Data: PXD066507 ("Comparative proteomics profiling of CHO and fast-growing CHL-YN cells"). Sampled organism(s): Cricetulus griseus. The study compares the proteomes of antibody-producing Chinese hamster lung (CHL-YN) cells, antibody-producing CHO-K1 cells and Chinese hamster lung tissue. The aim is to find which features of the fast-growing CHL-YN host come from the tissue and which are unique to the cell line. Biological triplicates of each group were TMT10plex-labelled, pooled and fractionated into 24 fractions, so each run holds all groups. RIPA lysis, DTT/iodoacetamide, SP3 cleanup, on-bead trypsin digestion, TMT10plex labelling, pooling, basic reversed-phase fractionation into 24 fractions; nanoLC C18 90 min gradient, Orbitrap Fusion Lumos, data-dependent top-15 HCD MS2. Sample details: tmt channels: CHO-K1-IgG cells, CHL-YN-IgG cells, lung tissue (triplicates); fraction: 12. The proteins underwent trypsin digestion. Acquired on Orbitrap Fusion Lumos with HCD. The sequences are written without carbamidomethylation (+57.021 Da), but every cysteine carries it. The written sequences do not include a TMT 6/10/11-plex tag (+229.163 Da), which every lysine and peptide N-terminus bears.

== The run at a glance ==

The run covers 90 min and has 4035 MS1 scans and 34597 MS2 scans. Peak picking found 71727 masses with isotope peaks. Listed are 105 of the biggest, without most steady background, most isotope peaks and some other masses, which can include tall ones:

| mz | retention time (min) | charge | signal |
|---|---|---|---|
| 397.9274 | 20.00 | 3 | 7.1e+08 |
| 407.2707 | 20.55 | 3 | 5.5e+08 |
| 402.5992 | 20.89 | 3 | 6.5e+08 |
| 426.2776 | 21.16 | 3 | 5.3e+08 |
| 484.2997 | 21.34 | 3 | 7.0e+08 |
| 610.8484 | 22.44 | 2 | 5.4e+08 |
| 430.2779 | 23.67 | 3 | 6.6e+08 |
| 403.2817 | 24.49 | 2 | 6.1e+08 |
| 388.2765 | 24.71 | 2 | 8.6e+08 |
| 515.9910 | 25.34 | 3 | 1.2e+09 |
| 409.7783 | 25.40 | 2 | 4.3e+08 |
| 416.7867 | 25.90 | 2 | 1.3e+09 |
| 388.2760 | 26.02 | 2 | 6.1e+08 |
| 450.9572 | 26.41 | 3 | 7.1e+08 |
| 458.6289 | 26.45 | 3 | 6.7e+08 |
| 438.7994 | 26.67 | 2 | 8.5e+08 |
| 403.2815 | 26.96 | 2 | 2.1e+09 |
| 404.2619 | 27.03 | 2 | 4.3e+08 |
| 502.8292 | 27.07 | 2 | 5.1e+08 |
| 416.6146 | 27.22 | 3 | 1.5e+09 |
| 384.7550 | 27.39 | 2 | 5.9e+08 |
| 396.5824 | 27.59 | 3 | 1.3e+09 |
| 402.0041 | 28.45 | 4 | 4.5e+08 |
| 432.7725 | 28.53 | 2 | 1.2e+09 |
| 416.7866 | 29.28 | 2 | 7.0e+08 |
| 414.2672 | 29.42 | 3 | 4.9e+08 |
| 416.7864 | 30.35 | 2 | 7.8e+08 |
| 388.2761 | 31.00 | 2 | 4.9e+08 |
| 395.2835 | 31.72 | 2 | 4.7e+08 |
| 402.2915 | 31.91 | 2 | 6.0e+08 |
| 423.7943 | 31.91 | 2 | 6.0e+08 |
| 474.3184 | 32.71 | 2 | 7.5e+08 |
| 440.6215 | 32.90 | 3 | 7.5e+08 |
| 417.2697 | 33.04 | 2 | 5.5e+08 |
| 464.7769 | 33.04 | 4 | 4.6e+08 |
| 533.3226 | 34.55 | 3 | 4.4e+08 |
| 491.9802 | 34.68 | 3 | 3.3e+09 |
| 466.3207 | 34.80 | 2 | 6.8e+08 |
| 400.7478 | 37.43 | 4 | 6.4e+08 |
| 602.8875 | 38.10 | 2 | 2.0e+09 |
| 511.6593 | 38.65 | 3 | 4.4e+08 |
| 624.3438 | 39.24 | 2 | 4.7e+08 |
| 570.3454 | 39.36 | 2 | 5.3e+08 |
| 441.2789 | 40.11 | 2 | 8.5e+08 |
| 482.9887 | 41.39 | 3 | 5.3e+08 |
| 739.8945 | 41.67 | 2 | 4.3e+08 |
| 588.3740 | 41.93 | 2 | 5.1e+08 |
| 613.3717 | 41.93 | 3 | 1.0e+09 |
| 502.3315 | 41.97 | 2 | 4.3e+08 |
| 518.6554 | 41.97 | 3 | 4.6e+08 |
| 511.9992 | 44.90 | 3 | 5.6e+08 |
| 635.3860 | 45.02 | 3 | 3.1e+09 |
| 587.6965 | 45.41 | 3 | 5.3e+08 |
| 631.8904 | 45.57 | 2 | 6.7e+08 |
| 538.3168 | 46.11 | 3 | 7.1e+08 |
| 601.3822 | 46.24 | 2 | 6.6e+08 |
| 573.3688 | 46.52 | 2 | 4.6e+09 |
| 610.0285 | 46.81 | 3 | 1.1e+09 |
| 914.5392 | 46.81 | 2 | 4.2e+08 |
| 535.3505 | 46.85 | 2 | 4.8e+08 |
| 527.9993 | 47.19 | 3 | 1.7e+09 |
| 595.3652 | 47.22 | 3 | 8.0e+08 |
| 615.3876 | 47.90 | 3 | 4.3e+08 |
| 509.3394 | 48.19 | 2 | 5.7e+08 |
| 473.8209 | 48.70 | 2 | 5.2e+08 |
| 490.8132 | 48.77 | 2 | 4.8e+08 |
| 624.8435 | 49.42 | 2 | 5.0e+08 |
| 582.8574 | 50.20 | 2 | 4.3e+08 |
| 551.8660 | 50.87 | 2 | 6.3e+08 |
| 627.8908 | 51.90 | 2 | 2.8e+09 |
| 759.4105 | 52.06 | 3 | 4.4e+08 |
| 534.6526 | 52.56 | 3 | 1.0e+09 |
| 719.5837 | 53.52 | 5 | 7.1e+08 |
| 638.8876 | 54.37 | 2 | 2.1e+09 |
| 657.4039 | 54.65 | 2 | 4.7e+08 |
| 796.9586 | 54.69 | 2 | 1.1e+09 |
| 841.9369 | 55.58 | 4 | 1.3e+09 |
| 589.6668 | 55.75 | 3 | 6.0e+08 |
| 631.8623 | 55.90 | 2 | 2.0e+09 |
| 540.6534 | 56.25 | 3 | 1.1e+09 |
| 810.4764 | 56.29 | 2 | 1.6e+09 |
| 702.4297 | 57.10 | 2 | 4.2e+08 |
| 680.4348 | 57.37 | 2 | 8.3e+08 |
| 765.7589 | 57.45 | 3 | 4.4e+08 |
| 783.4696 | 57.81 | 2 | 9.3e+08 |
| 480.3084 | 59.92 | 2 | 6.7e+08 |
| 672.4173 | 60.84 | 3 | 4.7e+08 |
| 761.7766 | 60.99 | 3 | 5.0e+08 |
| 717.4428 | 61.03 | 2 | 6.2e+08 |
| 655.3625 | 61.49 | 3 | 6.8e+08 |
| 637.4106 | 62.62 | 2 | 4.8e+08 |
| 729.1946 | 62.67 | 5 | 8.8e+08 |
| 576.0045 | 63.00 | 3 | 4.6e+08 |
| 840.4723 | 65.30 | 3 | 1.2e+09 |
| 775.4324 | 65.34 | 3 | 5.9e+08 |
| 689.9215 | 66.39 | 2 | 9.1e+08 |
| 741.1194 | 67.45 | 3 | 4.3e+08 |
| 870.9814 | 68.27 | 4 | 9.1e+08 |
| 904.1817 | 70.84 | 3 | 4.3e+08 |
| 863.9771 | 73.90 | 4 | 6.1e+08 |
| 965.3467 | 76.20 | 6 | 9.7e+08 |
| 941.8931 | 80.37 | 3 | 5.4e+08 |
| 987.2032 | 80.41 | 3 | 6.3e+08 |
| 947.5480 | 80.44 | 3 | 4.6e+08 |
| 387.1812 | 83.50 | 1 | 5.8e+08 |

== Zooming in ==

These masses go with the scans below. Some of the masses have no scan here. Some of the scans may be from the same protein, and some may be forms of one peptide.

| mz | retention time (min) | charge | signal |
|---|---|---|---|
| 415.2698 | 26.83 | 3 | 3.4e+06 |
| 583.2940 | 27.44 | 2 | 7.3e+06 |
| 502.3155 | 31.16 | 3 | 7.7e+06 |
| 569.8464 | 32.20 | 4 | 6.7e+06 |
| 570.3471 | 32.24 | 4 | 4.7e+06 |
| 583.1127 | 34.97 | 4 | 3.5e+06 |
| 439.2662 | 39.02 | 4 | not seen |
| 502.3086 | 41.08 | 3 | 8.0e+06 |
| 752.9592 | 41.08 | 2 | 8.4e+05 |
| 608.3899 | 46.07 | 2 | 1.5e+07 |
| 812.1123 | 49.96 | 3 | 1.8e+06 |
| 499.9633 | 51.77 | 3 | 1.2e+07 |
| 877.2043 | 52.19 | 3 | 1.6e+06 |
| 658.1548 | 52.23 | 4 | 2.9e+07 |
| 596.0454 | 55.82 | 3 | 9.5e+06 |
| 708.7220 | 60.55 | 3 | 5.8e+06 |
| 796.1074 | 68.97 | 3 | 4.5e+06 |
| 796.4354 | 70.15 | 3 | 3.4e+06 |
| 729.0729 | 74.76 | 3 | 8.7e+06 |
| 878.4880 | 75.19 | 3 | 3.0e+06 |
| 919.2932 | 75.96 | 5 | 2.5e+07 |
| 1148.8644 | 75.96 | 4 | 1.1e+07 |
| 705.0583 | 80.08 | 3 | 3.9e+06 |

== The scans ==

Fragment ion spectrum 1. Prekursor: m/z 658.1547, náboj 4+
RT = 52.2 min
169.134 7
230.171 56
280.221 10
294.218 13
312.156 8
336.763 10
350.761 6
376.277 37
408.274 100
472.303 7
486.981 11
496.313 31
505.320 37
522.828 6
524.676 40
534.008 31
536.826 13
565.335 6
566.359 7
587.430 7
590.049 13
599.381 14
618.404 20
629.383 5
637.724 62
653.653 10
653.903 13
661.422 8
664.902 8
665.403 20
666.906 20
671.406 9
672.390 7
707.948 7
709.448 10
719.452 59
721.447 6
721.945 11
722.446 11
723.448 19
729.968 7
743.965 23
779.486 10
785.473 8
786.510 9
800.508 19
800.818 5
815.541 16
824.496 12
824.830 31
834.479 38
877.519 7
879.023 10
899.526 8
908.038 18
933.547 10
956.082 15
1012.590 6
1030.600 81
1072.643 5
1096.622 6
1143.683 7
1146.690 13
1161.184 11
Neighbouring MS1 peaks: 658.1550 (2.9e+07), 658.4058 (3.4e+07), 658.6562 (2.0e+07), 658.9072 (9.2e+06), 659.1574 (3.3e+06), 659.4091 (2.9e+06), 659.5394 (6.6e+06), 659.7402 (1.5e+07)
Annotated peaks: intact tag 230.171 | b1(2+) 294.218 | int(PVD) 312.156 | b2(2+) 350.761 | y1 376.277 | b3(2+) 408.274 | b4(2+) 472.303 | b7(3+) 496.313 | y2 505.320 | b8(3+) 534.008 | b5(2+) 536.826 | b6(2+) 565.335 | b9(3+) 566.359 | b1 587.430 | b10(3+) 599.381 | y3 618.404 | b11(3+) 637.724 | precursor-H2O(4+) 653.653 | precursor-NH3(4+) 653.903 | b12(3+) 671.406 | int(QEGK) 672.390 | y4 719.452 | b7(2+) 743.965 | y10(2+) 779.486 | b8(2+) 800.508 | b3 815.541 | y5 834.479 | y12-NH3(2+) 899.526 | y12(2+) 908.038 | y6 933.547 | b11(2+) 956.082 | y7-H2O 1012.590 | y7 1030.600 | b5 1072.643 | y8 1143.683
Interpretation: KIDQEGKIPVDTLEK (99%)

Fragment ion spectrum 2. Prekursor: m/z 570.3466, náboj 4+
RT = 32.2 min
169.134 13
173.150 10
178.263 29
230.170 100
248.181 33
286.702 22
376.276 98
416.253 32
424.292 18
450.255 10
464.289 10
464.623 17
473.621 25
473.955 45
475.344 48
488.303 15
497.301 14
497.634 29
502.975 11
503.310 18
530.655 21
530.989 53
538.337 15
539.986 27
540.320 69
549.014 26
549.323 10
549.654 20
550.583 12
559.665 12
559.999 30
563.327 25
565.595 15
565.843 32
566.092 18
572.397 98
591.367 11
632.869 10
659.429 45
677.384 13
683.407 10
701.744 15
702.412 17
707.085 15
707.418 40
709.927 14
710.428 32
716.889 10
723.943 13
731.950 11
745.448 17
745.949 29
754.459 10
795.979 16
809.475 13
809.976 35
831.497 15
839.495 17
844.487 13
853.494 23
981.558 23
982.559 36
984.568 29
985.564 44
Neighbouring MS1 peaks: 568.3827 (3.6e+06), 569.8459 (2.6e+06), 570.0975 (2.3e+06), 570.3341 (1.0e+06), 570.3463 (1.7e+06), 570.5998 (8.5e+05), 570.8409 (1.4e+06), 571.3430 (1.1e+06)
Annotated peaks: intact tag 230.170 | y3(2+) 286.702 | y1 376.276 | b3(2+) 416.253 | b6(3+) 473.621 | b6(3+) 13C 473.955 | y2 475.344 | b7(3+) 497.301 | b7(3+) 13C 497.634 | b8(3+) 539.986 | b8(3+) 13C 540.320 | precursor-NH3(4+) 565.595 | precursor-NH3(4+) 13C 565.843 | precursor-NH3(4+) 13C2 566.092 | y3 572.397 | y4 659.429 | b6(2+) 709.927 | b6(2+) 13C 710.428 | b7(2+) 745.448 | b7(2+) 13C 745.949 | b8(2+) 809.475 | b8(2+) 13C 809.976 | b3 831.497
Interpretation: KEDKTEAQSPVK isolated at M+2 (95%)

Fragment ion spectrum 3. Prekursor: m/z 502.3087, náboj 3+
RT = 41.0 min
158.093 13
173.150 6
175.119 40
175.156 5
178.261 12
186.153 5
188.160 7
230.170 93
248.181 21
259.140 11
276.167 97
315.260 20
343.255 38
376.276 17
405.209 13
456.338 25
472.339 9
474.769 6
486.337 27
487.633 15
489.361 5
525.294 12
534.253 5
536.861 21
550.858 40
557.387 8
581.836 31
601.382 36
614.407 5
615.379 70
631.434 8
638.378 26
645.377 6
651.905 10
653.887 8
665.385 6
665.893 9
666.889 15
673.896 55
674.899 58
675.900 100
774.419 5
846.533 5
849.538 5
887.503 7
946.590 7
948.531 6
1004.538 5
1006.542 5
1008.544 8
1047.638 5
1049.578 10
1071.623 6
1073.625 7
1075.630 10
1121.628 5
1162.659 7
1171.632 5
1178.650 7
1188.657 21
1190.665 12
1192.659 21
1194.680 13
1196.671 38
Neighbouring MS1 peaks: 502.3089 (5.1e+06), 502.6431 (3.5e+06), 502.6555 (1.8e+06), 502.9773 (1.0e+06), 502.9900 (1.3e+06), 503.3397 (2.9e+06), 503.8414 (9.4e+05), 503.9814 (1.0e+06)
Annotated peaks: y1-NH3 158.093 | y1 175.119 | intact tag 230.170 | y2-NH3 259.140 | y2 276.167 | a1 315.260 | b1 343.255 | y3 405.209 | b2 456.338 | y6(2+) 474.769 | b5(2+) 486.337 | y7(2+) 525.294 | y4 534.253 | b6(2+) 550.858 | b3 557.387 | y8(2+) 581.836 | b4 614.407 | b7(2+) 615.379 | int(TGKE) 645.377 | y6 948.531 | y7 1049.578 | y8 1162.659
Interpretation: LLTGKEETR (99%)

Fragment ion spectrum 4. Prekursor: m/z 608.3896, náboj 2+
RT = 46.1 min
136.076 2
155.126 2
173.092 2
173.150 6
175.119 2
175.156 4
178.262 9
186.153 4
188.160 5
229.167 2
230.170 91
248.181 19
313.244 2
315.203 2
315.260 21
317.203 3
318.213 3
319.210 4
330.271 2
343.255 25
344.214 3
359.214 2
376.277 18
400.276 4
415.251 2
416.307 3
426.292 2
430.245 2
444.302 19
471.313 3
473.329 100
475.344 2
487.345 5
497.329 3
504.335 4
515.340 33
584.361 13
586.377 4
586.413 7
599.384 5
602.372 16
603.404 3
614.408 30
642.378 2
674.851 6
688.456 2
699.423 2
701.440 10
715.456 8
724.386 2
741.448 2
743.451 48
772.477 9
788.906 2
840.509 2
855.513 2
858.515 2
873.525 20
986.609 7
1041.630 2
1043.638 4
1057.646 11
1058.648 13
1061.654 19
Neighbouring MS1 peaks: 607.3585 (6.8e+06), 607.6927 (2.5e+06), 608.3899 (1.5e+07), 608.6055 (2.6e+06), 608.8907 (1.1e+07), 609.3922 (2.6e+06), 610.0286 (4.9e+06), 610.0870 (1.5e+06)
Annotated peaks: int(TA) 173.092 | intact tag 230.170 | a1 315.260 | b1 343.255 | y1 376.277 | a2 416.307 | b2-H2O 426.292 | b2 444.302 | y2 473.329 | a3 487.345 | b3-H2O 497.329 | b3 515.340 | y3-H2O 584.361 | a4 586.413 | precursor-H2O(2+) 599.384 | y3 602.372 | b4 614.408 | y4 701.440 | a5 715.456 | b5 743.451 | y5 772.477 | b6 840.509 | y6-H2O 855.513 | y6 873.525
Interpretation: LTAVEPK (99%)

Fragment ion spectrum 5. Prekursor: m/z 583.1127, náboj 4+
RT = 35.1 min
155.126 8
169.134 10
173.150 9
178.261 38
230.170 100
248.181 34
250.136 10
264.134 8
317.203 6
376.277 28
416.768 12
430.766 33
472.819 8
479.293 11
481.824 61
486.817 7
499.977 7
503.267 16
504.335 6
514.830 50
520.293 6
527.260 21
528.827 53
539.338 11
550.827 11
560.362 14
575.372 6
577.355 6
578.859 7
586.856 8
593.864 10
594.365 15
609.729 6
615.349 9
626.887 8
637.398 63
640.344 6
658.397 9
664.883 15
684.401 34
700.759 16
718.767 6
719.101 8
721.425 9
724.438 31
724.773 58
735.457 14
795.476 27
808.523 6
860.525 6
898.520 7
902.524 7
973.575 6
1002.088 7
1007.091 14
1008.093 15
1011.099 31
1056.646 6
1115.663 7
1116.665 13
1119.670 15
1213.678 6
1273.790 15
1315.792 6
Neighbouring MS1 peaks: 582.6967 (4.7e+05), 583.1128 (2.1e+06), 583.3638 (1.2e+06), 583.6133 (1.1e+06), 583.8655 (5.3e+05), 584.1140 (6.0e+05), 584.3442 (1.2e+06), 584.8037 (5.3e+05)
Annotated peaks: intact tag 230.170 | b1 317.203 | y1 376.277 | b4(2+) 430.766 | y4-H2O(2+) 472.819 | b5(2+) 479.293 | y4(2+) 481.824 | b3 503.267 | b6(2+) 528.827 | y5(2+) 539.338 | b7(2+) 577.355 | precursor-NH3(4+) 578.859 | y10(3+) 609.729 | b8(2+) 626.887 | y7(2+) 637.398 | b9(2+) 684.401 | y9(2+) 735.457 | b4 860.525 | int(PVDQTK) 898.520 | b6 1056.646 | y7 1273.790
Interpretation: SGEKPVPVDQTKK (99%)

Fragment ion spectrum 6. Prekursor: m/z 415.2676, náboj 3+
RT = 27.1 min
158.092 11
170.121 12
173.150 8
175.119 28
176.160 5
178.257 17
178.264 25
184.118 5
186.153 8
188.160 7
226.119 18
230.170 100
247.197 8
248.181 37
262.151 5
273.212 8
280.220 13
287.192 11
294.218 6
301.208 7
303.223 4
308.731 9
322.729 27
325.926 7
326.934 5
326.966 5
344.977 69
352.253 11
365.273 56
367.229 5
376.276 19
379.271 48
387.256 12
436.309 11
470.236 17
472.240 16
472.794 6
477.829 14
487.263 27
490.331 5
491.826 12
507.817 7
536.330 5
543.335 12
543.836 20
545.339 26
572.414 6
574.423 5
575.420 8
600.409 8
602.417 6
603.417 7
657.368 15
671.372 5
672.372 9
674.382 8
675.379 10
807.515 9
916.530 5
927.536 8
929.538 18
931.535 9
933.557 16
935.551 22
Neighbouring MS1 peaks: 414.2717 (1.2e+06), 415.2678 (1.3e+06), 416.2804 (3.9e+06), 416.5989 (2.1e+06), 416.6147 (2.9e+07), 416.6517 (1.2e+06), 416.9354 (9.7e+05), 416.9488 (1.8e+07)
Annotated peaks: y1-NH3 158.092 | y1 175.119 | intact tag 230.170 | y2 262.151 | b1(2+) 294.218 | b2(2+) 322.729 | b3(2+) 379.271 | y4-NH3 470.236 | y4 487.263 | b5(2+) 491.826 | y6 657.368
Interpretation: KGLPQSR (98%)

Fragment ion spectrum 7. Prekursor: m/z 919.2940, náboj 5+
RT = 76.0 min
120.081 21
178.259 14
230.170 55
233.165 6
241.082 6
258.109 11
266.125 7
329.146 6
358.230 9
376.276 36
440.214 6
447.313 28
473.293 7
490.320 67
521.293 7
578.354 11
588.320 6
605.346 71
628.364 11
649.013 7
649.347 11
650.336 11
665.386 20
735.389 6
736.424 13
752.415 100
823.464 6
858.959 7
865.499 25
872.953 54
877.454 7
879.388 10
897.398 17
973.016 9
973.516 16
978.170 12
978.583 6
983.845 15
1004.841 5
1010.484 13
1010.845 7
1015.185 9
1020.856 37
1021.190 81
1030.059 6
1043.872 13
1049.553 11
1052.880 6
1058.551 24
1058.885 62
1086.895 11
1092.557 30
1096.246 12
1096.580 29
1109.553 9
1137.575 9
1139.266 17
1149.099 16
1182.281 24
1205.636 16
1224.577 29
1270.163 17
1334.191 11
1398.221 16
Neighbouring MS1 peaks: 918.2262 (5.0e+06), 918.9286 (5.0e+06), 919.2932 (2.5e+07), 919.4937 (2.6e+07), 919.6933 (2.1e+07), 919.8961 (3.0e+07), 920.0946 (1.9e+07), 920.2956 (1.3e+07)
Annotated peaks: imm F 120.081 | intact tag 230.170 | int(EQ) 258.109 | int(QH) 266.125 | int(QEA) 329.146 | b1 358.230 | y1 376.276 | int(PNLD) 440.214 | y2-NH3 473.293 | y2 490.320 | b2 521.293 | y3-NH3 588.320 | y3 605.346 | b3 650.336 | y4-NH3 735.389 | y4 752.415 | y5 865.499 | b10(2+) 872.953 | b5-H2O 879.388 | b5 897.398 | b20(3+) 978.170 | y6 978.583 | b6 1010.484 | b21(3+) 1020.856 | b21(3+) 13C 1021.190 | b22(3+) 1058.551 | b22(3+) 13C 1058.885 | b14(2+) 1092.557 | b23(3+) 1096.246 | b23(3+) 13C 1096.580 | b7 1109.553 | b15(2+) 1149.099 | b16(2+) 1205.636 | b8 1224.577 | b17(2+) 1270.163 | b18(2+) 1334.191 | b19(2+) 1398.221
Interpretation: QYECSIVDYKPNLDLLEQQHQLIQEALIFDNK (99%)

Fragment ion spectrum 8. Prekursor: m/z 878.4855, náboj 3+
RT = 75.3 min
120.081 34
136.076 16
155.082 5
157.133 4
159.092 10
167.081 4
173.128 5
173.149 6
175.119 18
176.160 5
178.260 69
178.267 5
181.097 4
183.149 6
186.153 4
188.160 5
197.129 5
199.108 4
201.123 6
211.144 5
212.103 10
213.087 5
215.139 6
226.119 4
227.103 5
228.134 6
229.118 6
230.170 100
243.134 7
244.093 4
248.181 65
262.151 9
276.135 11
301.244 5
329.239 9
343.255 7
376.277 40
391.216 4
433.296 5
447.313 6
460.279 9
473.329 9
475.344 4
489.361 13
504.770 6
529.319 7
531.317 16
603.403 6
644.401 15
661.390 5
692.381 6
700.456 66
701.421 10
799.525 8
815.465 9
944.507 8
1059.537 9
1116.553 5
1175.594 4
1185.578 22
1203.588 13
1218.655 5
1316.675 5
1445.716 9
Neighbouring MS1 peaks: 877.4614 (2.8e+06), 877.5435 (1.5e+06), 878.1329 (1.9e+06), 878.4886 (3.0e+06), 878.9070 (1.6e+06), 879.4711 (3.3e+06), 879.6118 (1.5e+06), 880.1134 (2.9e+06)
Annotated peaks: imm F 120.081 | intact tag 230.170 | a1 301.244 | b1 329.239 | y1 376.277 | b2 460.279 | y2 489.361 | y7-NH3(2+) 529.319 | b3 531.317 | y3 603.403 | b4 644.401 | y4 700.456 | b5 701.421 | y5 799.525 | b6 815.465 | b7 944.507 | b8 1059.537 | b9 1116.553 | a10 1175.594 | b10-H2O 1185.578 | b10 1203.588 | b11 1316.675 | b12 1445.716
Interpretation: VMALGNEDGSIEIFQVPNLK isolated at M+1 (98%)

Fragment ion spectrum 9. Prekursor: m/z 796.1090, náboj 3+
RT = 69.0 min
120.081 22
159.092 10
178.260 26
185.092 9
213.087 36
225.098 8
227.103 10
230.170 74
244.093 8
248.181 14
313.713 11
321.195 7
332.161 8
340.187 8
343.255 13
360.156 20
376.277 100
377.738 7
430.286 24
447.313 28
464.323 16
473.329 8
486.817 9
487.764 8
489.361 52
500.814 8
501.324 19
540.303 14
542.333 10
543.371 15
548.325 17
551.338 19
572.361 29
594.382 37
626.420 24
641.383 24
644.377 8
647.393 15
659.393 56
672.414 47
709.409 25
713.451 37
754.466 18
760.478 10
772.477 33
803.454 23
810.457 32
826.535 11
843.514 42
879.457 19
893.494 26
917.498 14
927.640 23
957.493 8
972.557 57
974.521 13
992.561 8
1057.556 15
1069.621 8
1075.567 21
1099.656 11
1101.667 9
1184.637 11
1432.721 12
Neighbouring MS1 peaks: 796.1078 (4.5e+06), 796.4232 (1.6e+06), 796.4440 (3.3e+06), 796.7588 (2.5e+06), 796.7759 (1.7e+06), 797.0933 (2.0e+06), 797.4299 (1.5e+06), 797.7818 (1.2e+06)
Annotated peaks: intact tag 230.170 | y3(2+) 313.713 | b1 343.255 | y1 376.277 | b2 430.286 | y2 489.361 | b3 543.371 | y3 626.420 | b4 672.414 | y4 713.451 | b5 803.454 | y5 826.535 | b6 917.498 | b7-NH3 957.493 | b7 974.521 | b8-H2O 1057.556 | y7 1069.621 | b8 1075.567 | b11 1432.721
Interpretation: ISIEMNGTLEDQLSHLK (99%)

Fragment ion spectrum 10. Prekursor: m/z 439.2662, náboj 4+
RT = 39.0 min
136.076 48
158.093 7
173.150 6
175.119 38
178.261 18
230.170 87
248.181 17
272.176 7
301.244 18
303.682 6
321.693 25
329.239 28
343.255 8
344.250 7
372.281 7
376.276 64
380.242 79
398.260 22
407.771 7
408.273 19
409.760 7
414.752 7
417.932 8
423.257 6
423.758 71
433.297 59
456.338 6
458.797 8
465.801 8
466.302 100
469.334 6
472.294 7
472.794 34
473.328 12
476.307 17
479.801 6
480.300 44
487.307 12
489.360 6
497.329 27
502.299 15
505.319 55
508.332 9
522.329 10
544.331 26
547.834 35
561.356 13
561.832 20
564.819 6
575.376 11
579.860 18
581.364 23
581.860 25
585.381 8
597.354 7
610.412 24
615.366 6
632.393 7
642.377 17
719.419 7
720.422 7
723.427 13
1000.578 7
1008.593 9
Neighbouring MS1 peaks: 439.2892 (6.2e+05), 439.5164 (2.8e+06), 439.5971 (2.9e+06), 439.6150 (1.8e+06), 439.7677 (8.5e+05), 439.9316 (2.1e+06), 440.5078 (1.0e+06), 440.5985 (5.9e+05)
Annotated peaks: imm Y 136.076 | intact tag 230.170 | y1 376.276 | b3(2+) 380.242 | b4-H2O(2+) 414.752 | b4(2+) 423.758 | y2 433.297 | b5(2+) 480.300 | y3-NH3 544.331 | y3 561.356 | b6(2+) 561.832 | b7(2+) 597.354 | y4-NH3 615.366 | y4 632.393
Interpretation: GKDSLYAQGK (99%)

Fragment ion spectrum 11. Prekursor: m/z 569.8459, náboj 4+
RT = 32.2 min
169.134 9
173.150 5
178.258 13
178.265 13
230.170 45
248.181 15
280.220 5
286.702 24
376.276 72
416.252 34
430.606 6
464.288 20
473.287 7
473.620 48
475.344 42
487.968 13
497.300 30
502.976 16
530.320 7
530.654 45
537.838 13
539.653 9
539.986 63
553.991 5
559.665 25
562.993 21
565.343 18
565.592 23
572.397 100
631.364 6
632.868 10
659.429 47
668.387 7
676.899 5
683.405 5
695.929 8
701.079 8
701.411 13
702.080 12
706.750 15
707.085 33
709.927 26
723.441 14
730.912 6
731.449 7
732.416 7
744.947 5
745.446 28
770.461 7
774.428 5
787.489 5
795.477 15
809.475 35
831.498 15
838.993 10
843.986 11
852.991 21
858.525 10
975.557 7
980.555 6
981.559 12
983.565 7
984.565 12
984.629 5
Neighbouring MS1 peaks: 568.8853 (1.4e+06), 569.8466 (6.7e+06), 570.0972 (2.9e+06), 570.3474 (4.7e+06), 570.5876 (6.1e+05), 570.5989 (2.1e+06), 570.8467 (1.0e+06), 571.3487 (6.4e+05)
Annotated peaks: intact tag 230.170 | y3(2+) 286.702 | y1 376.276 | b3(2+) 416.252 | b5(3+) 430.606 | b6(3+) 473.620 | y2 475.344 | b7(3+) 497.300 | b8(3+) 539.986 | precursor-H2O(4+) 565.343 | precursor-NH3(4+) 565.592 | y3 572.397 | y4 659.429 | b6-NH3(2+) 701.411 | b6(2+) 709.927 | y9(2+) 723.441 | b7(2+) 745.446 | y5-NH3 770.461 | y5 787.489 | b8(2+) 809.475 | b3 831.498 | b9-H2O(2+) 843.986 | b9(2+) 852.991 | y6 858.525
Interpretation: KEDKTEAQSPVK (99%)

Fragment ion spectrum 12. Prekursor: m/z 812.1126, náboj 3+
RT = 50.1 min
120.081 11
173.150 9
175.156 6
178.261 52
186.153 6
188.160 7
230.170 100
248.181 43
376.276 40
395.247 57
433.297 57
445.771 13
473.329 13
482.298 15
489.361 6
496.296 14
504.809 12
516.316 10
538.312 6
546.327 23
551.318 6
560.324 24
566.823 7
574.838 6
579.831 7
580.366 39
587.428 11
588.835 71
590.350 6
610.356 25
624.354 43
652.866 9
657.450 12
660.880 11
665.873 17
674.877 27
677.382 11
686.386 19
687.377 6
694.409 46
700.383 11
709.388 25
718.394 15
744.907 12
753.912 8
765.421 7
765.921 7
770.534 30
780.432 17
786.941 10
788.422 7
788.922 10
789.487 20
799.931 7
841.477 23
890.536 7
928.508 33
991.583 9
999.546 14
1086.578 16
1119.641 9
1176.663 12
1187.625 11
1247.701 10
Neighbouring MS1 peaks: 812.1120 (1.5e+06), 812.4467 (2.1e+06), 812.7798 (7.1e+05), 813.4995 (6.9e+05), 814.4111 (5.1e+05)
Annotated peaks: imm F 120.081 | intact tag 230.170 | y1 376.276 | b3(2+) 395.247 | y2 433.297 | b4(2+) 445.771 | b5(2+) 496.296 | b6-H2O(2+) 551.318 | b6(2+) 560.324 | b7-H2O(2+) 579.831 | y3 580.366 | b1 587.428 | b7(2+) 588.835 | b8(2+) 624.354 | b9-H2O(2+) 665.873 | b9(2+) 674.877 | y4-NH3 677.382 | y4 694.409 | b10-H2O(2+) 709.388 | b10(2+) 718.394 | b11-H2O(2+) 744.907 | b11(2+) 753.912 | b12-H2O(2+) 788.422 | b12-H2O(2+) 13C 788.922 | b3 789.487 | y5 841.477 | b4 890.536 | y6 928.508 | b5 991.583 | y7 999.546 | y8 1086.578 | b6 1119.641 | b7 1176.663 | y9 1187.625 | b8 1247.701
Interpretation: KSDTTQGATSASFNFGK (99%)

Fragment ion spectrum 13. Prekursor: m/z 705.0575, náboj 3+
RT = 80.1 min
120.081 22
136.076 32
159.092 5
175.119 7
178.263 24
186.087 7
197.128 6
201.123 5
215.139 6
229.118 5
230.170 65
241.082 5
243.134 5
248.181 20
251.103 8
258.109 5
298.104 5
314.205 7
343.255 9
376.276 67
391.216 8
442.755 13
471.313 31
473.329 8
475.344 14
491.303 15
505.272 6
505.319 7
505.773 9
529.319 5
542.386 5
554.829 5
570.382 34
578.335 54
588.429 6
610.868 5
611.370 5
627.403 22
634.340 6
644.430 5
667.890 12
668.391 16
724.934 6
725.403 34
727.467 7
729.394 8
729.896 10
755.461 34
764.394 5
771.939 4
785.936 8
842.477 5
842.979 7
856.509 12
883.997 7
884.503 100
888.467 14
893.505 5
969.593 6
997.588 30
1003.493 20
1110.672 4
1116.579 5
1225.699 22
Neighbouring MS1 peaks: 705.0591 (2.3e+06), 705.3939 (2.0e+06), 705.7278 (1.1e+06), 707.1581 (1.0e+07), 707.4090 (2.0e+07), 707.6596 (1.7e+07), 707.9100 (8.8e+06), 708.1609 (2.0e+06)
Annotated peaks: imm F 120.081 | imm Y 136.076 | int(GQ) 186.087 | int(ID-CO) 201.123 | int(EL-CO) 215.139 | int(ID) 229.118 | intact tag 230.170 | int(EL) 243.134 | int(QE) 258.109 | b1 343.255 | y1 376.276 | b2 471.313 | y2 491.303 | a3 542.386 | b3 570.382 | y3 578.335 | b4 627.403 | y4 725.403 | a5 727.467 | b5 755.461 | a6 856.509 | b6 884.503 | y5 888.467 | a7 969.593 | b7 997.588 | y6 1003.493 | b8 1110.672 | y7 1116.579 | b9 1225.699
Interpretation: LQVGQELIDYFSDK (99%)

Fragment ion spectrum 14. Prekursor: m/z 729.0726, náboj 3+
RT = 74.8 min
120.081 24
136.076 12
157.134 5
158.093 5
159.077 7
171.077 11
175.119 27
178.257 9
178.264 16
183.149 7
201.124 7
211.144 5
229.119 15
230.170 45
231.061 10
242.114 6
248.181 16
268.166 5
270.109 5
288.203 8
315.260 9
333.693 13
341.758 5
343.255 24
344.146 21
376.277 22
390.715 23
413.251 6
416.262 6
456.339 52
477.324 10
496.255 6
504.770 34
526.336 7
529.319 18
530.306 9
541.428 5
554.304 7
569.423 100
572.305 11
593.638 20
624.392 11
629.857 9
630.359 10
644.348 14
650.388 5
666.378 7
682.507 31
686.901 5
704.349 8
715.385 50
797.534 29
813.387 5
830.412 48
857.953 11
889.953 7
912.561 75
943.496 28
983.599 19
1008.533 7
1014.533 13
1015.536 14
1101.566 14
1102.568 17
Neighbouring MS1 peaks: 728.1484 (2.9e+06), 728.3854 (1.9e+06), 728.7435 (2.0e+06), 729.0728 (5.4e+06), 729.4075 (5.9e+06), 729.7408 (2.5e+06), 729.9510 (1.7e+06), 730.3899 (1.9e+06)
Annotated peaks: y1-NH3 158.093 | int(SA) 159.077 | y1 175.119 | int(LD-CO) 201.124 | int(LD) 229.119 | intact tag 230.170 | int(DD) 231.061 | y2 288.203 | a1 315.260 | b1 343.255 | int(LDD) 344.146 | y3 416.262 | b2 456.339 | y4 530.306 | a3 541.428 | b3 569.423 | y5 644.348 | b4 682.507 | y6 715.385 | b5 797.534 | y7-NH3 813.387 | y7 830.412 | b6 912.561 | y8 943.496 | b7 983.599 | y9 1014.533 | y9 13C 1015.536 | y10 1101.566 | y10 13C 1102.568
Interpretation: LLILDDATSALDANNQLR (99%)

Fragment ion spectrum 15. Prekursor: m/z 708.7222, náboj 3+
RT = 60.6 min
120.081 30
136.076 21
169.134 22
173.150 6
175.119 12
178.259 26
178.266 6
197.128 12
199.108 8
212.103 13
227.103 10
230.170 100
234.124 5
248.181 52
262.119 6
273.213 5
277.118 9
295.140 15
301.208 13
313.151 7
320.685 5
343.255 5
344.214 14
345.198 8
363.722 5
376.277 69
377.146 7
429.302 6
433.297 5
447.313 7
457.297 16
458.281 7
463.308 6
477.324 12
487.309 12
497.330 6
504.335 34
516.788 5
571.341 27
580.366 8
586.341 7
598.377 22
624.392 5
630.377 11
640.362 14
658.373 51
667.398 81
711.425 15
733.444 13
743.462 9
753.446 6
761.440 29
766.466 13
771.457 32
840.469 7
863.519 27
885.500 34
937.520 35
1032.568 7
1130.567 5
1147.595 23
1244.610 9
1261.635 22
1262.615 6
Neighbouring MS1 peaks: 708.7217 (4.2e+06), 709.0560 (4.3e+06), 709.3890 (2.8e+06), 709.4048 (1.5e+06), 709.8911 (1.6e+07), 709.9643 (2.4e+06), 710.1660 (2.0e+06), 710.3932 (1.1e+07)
Annotated peaks: imm F 120.081 | imm Y 136.076 | int(PV-CO) 169.134 | int(PV) 197.128 | int(NP) 212.103 | intact tag 230.170 | int(NF-CO) 234.124 | int(NF) 262.119 | b1 344.214 | y1 376.277 | int(NFD) 377.146 | a2 429.302 | b2 457.297 | y2-NH3 487.309 | y2 504.335 | b3 571.341 | a4 630.377 | b4-H2O 640.362 | b4 658.373 | y3 667.398 | a5 743.462 | b5-H2O 753.446 | y4 766.466 | b5 771.457 | y5 863.519 | b6 885.500 | b7 1032.568 | b8-NH3 1130.567 | b8 1147.595 | b9-NH3 1244.610 | b9 1261.635
Interpretation: NINSINFDNPVYQK (99%)

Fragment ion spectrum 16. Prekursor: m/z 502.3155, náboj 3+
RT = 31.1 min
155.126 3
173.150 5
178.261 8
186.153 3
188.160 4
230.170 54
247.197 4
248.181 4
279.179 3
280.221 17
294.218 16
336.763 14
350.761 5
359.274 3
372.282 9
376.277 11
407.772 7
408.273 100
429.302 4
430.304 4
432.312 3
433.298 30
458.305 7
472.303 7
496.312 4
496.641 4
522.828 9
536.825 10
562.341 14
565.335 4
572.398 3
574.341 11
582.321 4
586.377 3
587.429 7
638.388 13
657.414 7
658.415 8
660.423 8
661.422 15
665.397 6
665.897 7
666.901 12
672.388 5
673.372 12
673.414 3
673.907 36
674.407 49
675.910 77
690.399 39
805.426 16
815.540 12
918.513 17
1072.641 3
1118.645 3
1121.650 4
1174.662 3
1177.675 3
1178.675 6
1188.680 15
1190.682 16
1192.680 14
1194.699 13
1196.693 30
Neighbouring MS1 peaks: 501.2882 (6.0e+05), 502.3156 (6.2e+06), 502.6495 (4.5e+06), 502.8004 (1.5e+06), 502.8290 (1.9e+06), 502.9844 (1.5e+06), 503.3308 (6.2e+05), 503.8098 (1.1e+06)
Compared with scan 1, the neutral mass is about 1124.67 Da lighter. Recurring here: scan 1's b2(2+), b3, b3(2+), b4(2+), b5, b5(2+), b6(2+) and y1.
Annotated peaks: intact tag 230.170 | b1(2+) 294.218 | b2(2+) 350.761 | y1 376.277 | b3(2+) 408.273 | y2 433.298 | b4(2+) 472.303 | precursor-H2O(3+) 496.312 | precursor-NH3(3+) 496.641 | b5(2+) 536.825 | y3 562.341 | b6(2+) 565.335 | b1 587.429 | y4-H2O 672.388 | y4-NH3 673.372 | y4 690.399 | y5 805.426 | b3 815.540 | y6 918.513 | b5 1072.641
Interpretation: KIDQEGK (99%)

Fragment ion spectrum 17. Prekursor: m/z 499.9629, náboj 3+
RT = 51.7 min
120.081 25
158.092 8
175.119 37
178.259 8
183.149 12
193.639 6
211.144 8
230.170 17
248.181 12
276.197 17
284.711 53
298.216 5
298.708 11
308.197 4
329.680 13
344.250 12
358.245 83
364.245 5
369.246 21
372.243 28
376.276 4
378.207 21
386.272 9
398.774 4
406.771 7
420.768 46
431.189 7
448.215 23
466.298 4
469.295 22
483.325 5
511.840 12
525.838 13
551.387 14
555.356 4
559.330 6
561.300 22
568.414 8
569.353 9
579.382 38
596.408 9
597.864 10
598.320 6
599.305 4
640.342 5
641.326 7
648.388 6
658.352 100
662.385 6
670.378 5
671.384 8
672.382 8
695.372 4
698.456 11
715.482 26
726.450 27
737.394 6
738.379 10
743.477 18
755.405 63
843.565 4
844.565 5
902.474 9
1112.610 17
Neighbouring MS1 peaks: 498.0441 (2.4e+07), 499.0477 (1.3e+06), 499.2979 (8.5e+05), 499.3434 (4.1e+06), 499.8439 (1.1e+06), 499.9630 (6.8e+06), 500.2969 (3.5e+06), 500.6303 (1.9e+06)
Annotated peaks: imm F 120.081 | y1-NH3 158.092 | y1 175.119 | int(PI-CO) 183.149 | b1(2+) 193.639 | int(PI) 211.144 | intact tag 230.170 | b3(2+) 298.708 | int(PPL) 308.197 | y6(2+) 329.680 | b4(2+) 372.243 | y7(2+) 378.207 | b1 386.272 | b5(2+) 420.768 | y4-NH3 431.189 | y4 448.215 | b2-NH3 466.298 | b6(2+) 469.295 | b2 483.325 | b7(2+) 525.838 | y5 561.300 | a3 568.414 | b8(2+) 569.353 | b3-NH3 579.382 | b3 596.408 | b9(2+) 597.864 | y6-H2O 640.342 | y6-NH3 641.326 | y6 658.352 | b10(2+) 662.385 | a4 715.482 | b4-NH3 726.450 | y7-H2O 737.394 | y7-NH3 738.379 | b4 743.477 | y7 755.405 | y8 902.474 | y10 1112.610
Interpretation: RPIFPPLSGER (99%)

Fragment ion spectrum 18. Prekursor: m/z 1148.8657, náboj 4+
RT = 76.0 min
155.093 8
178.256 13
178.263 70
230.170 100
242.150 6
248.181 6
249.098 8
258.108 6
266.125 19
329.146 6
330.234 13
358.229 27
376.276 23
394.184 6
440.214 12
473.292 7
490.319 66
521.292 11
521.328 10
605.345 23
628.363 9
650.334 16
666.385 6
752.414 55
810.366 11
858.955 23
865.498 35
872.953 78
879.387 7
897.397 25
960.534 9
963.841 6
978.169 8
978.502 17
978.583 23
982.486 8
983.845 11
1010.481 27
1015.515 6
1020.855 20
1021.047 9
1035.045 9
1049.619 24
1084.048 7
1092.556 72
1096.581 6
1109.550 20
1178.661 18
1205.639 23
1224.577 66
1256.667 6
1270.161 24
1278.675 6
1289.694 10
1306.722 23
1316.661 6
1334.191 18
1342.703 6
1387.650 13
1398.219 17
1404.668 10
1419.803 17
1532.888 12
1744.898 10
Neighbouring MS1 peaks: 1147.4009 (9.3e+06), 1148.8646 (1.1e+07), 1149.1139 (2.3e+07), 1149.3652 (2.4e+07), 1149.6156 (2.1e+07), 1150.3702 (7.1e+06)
Same neutral mass as scan 7, at another charge and at about the same time. Shared peaks include scan 7's b20(3+), b21(3+), y1, y2, y3, y4, y5 and y6.
Annotated peaks: intact tag 230.170 | int(QL) 242.150 | int(EQ) 258.108 | int(QH) 266.125 | int(QEA) 329.146 | a1 330.234 | b1 358.229 | y1 376.276 | int(QQH) 394.184 | int(PNLD) 440.214 | y2-NH3 473.292 | y2 490.319 | b2 521.292 | int(YK) 521.328 | y3 605.345 | b3 650.334 | int(PNLDLL) 666.385 | y4 752.414 | b4 810.366 | y5 865.498 | b10(2+) 872.953 | b5-H2O 879.387 | b5 897.397 | b20(3+) 978.169 | b12(2+) 978.502 | y6 978.583 | a6 982.486 | b6 1010.481 | b21(3+) 1020.855 | b13(2+) 1035.045 | y7 1049.619 | b14-NH3(2+) 1084.048 | b14(2+) 1092.556 | b7 1109.550 | y8 1178.661 | b16(2+) 1205.639 | b8 1224.577 | b17(2+) 1270.161 | y9-NH3 1289.694 | y9 1306.722 | b18(2+) 1334.191 | b9 1387.650 | b19(2+) 1398.219 | y10 1419.803 | y11 1532.888 | b10 1744.898
Interpretation: QYECSIVDYKPNLDLLEQQHQLIQEALIFDNK (99%)

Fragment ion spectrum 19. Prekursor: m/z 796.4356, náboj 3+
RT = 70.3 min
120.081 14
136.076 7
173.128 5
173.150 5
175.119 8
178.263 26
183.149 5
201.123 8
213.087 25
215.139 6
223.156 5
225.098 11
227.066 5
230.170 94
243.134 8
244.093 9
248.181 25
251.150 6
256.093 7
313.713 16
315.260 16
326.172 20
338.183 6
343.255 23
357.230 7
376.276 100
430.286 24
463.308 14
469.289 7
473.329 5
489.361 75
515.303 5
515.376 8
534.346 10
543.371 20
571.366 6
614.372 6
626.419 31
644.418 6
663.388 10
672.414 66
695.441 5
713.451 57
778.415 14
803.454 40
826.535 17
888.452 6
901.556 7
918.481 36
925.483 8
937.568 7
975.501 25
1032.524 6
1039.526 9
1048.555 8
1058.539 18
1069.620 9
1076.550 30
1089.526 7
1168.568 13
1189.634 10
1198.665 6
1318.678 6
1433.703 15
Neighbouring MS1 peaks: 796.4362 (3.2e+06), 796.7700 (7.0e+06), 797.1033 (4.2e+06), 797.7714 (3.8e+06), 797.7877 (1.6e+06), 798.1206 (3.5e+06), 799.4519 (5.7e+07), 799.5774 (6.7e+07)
Relative to scan 9, this peptide measures about 0.98 Da heavier. The peaks in common include scan 9's b5, y1, y2, y3, y3(2+), y4, y5 and y7. Shifted by that mass: scan 9's b6 to 918.481, b7 to 975.501, b8 to 1076.550, b11 to 1433.703.
Annotated peaks: int(SI-CO) 173.128 | int(SI) 201.123 | int(TL) 215.139 | int(HL-CO) 223.156 | int(SH) 225.098 | intact tag 230.170 | int(IE) 243.134 | int(DQ) 244.093 | int(HL) 251.150 | y3(2+) 313.713 | a1 315.260 | int(LSH) 338.183 | b1 343.255 | y4(2+) 357.230 | y1 376.276 | b2 430.286 | y6-NH3(2+) 469.289 | y2 489.361 | a3 515.376 | b3 543.371 | y3 626.419 | a4 644.418 | b4 672.414 | y4-H2O 695.441 | y4 713.451 | b5 803.454 | y5 826.535 | b6 918.481 | y6-NH3 937.568 | b7 975.501 | a8 1048.555 | b8-H2O 1058.539 | y7 1069.620 | b8 1076.550 | b9 1189.634 | y8 1198.665 | b10 1318.678 | b11 1433.703
Interpretation: ISIEMN(deam)GTLEDQLSHLK (99%)

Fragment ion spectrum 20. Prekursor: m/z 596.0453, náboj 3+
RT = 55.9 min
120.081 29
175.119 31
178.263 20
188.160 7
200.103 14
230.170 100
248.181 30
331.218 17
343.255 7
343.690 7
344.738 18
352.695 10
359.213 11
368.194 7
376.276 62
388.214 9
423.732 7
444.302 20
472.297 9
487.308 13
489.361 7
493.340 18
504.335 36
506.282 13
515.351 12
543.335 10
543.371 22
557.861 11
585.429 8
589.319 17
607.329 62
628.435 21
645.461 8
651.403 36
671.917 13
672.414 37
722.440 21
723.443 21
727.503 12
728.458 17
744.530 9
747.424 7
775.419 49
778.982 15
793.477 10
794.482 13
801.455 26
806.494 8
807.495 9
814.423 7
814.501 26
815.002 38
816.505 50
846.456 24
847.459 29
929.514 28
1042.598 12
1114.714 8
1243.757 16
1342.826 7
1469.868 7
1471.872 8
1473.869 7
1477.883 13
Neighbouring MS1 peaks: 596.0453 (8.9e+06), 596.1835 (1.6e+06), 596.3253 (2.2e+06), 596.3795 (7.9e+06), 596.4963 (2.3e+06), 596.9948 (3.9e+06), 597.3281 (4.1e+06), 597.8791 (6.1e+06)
Annotated peaks: y1 175.119 | intact tag 230.170 | b1 331.218 | b2 444.302 | y6(2+) 493.340 | y2-NH3 515.351 | b3 543.371 | y7(2+) 557.861 | y3-NH3 628.435 | y3 645.461 | y9(2+) 671.917 | b4 672.414 | y4-NH3 727.503 | y10(2+) 728.458 | y4 744.530 | b5 801.455 | b6 929.514 | b7 1042.598 | y7 1114.714 | y8 1243.757 | y9 1342.826
Interpretation: TIVEEQLVLKR (99%)

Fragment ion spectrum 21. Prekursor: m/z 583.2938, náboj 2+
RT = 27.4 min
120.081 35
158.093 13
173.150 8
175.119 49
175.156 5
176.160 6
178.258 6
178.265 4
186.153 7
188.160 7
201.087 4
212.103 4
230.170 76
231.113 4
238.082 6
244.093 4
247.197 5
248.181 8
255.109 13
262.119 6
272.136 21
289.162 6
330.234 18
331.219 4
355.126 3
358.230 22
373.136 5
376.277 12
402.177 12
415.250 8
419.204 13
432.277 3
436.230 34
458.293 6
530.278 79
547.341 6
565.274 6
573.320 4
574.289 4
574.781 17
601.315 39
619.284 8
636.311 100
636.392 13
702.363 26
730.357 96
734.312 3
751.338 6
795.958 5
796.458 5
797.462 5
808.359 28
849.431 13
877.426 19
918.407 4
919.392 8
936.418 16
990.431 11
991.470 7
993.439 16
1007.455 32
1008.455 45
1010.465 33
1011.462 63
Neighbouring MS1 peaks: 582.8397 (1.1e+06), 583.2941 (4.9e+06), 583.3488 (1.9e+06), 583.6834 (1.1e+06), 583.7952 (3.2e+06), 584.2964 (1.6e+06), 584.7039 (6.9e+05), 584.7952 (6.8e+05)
Annotated peaks: imm F 120.081 | y1-NH3 158.093 | y1 175.119 | int(AE) 201.087 | intact tag 230.170 | int(GDA) 244.093 | int(FN) 262.119 | y2-NH3 272.136 | y2 289.162 | a1 330.234 | b1 358.230 | int(GDAE) 373.136 | b2 415.250 | y3-NH3 419.204 | y3 436.230 | b3 530.278 | y4 565.274 | a4 573.320 | precursor-H2O(2+) 574.289 | precursor-NH3(2+) 574.781 | b4 601.315 | y5-NH3 619.284 | y5 636.311 | a5 702.363 | b5 730.357 | y6-NH3 734.312 | y6 751.338 | y7 808.359 | a6 849.431 | b6 877.426 | b7 991.470
Interpretation: QGDAEFNR (99%)

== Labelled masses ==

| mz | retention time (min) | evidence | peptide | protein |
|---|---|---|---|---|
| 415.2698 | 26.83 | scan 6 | KGLPQSR | CLIP-associating protein 1 (A0A8C2LVA9) |
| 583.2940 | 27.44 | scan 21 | QGDAEFNR | Actn4 |
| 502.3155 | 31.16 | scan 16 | KIDQEGK | Acad9 |
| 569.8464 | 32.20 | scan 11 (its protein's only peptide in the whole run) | KEDKTEAQSPVK | Ube2o (rests on one peptide) |
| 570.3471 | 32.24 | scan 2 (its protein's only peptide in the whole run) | KEDKTEAQSPVK isolated at M+2 | Ube2o (rests on one peptide) |
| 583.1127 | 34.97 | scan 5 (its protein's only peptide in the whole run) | SGEKPVPVDQTKK | Med6 (rests on one peptide) |
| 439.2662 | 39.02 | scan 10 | GKDSLYAQGK | Rpl36al |
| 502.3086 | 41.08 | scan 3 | LLTGKEETR | Pno1 |
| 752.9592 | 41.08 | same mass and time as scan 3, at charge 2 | LLTGKEETR | Pno1 |
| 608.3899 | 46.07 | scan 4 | LTAVEPK | Nup50 |
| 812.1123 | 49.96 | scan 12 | KSDTTQGATSASFNFGK | Nup50 |
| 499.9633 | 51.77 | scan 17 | RPIFPPLSGER | Pno1 |
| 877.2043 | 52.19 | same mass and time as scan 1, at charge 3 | KIDQEGKIPVDTLEK | Acad9 |
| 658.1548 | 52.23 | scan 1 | KIDQEGKIPVDTLEK | Acad9 |
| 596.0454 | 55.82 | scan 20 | TIVEEQLVLKR | Acad9 |
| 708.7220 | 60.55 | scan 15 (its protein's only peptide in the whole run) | NINSINFDNPVYQK | LDLR (rests on one peptide) |
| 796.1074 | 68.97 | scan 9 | ISIEMNGTLEDQLSHLK | Actn4 |
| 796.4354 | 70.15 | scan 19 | ISIEMN(deam)GTLEDQLSHLK | Actn4 |
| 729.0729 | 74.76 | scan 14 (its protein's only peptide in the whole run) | LLILDDATSALDANNQLR | Tap2 (rests on one peptide) |
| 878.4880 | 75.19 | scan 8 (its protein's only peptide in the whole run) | VMALGNEDGSIEIFQVPNLK isolated at M+1 | Gemin5 (rests on one peptide) |
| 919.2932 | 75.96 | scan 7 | QYECSIVDYKPNLDLLEQQHQLIQEALIFDNK | Actn4 |
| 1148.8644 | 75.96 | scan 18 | QYECSIVDYKPNLDLLEQQHQLIQEALIFDNK | Actn4 |
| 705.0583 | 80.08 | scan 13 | LQVGQELIDYFSDK | CLIP-associating protein 1 (A0A8C2LVA9) |

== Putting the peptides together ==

- Scans 1, 16 and 20: 3 peptides of Complex I assembly factor ACAD9, mitochondrial (Acad9, A0A061IML4). These scans cover residues 93-107 and 529-539 of its 628 residues.
- Scans 3 and 17: 2 peptides of RNA-binding protein PNO1 (Pno1, A0A8C2QEG5). These scans cover residues 56-75 of its 251 residues.
- Scans 4 and 12: 2 peptides of Nuclear pore complex protein Nup50 (Nup50, A0A3L7IAH2). These scans cover residues 105-111 and 258-274 of its 469 residues.
- Scans 6 and 13: 2 peptides of CLIP-associating protein 1 (A0A8C2LVA9). These scans cover residues 21-34 and 209-215 of its 1555 residues.
- Scans 7, 9, 18, 19 and 21: 3 peptides of Alpha-actinin-4 isoform X2 (Actn4, A0A9J7JZJ7). These scans cover residues 675-723 and 806-813 of its 911 residues.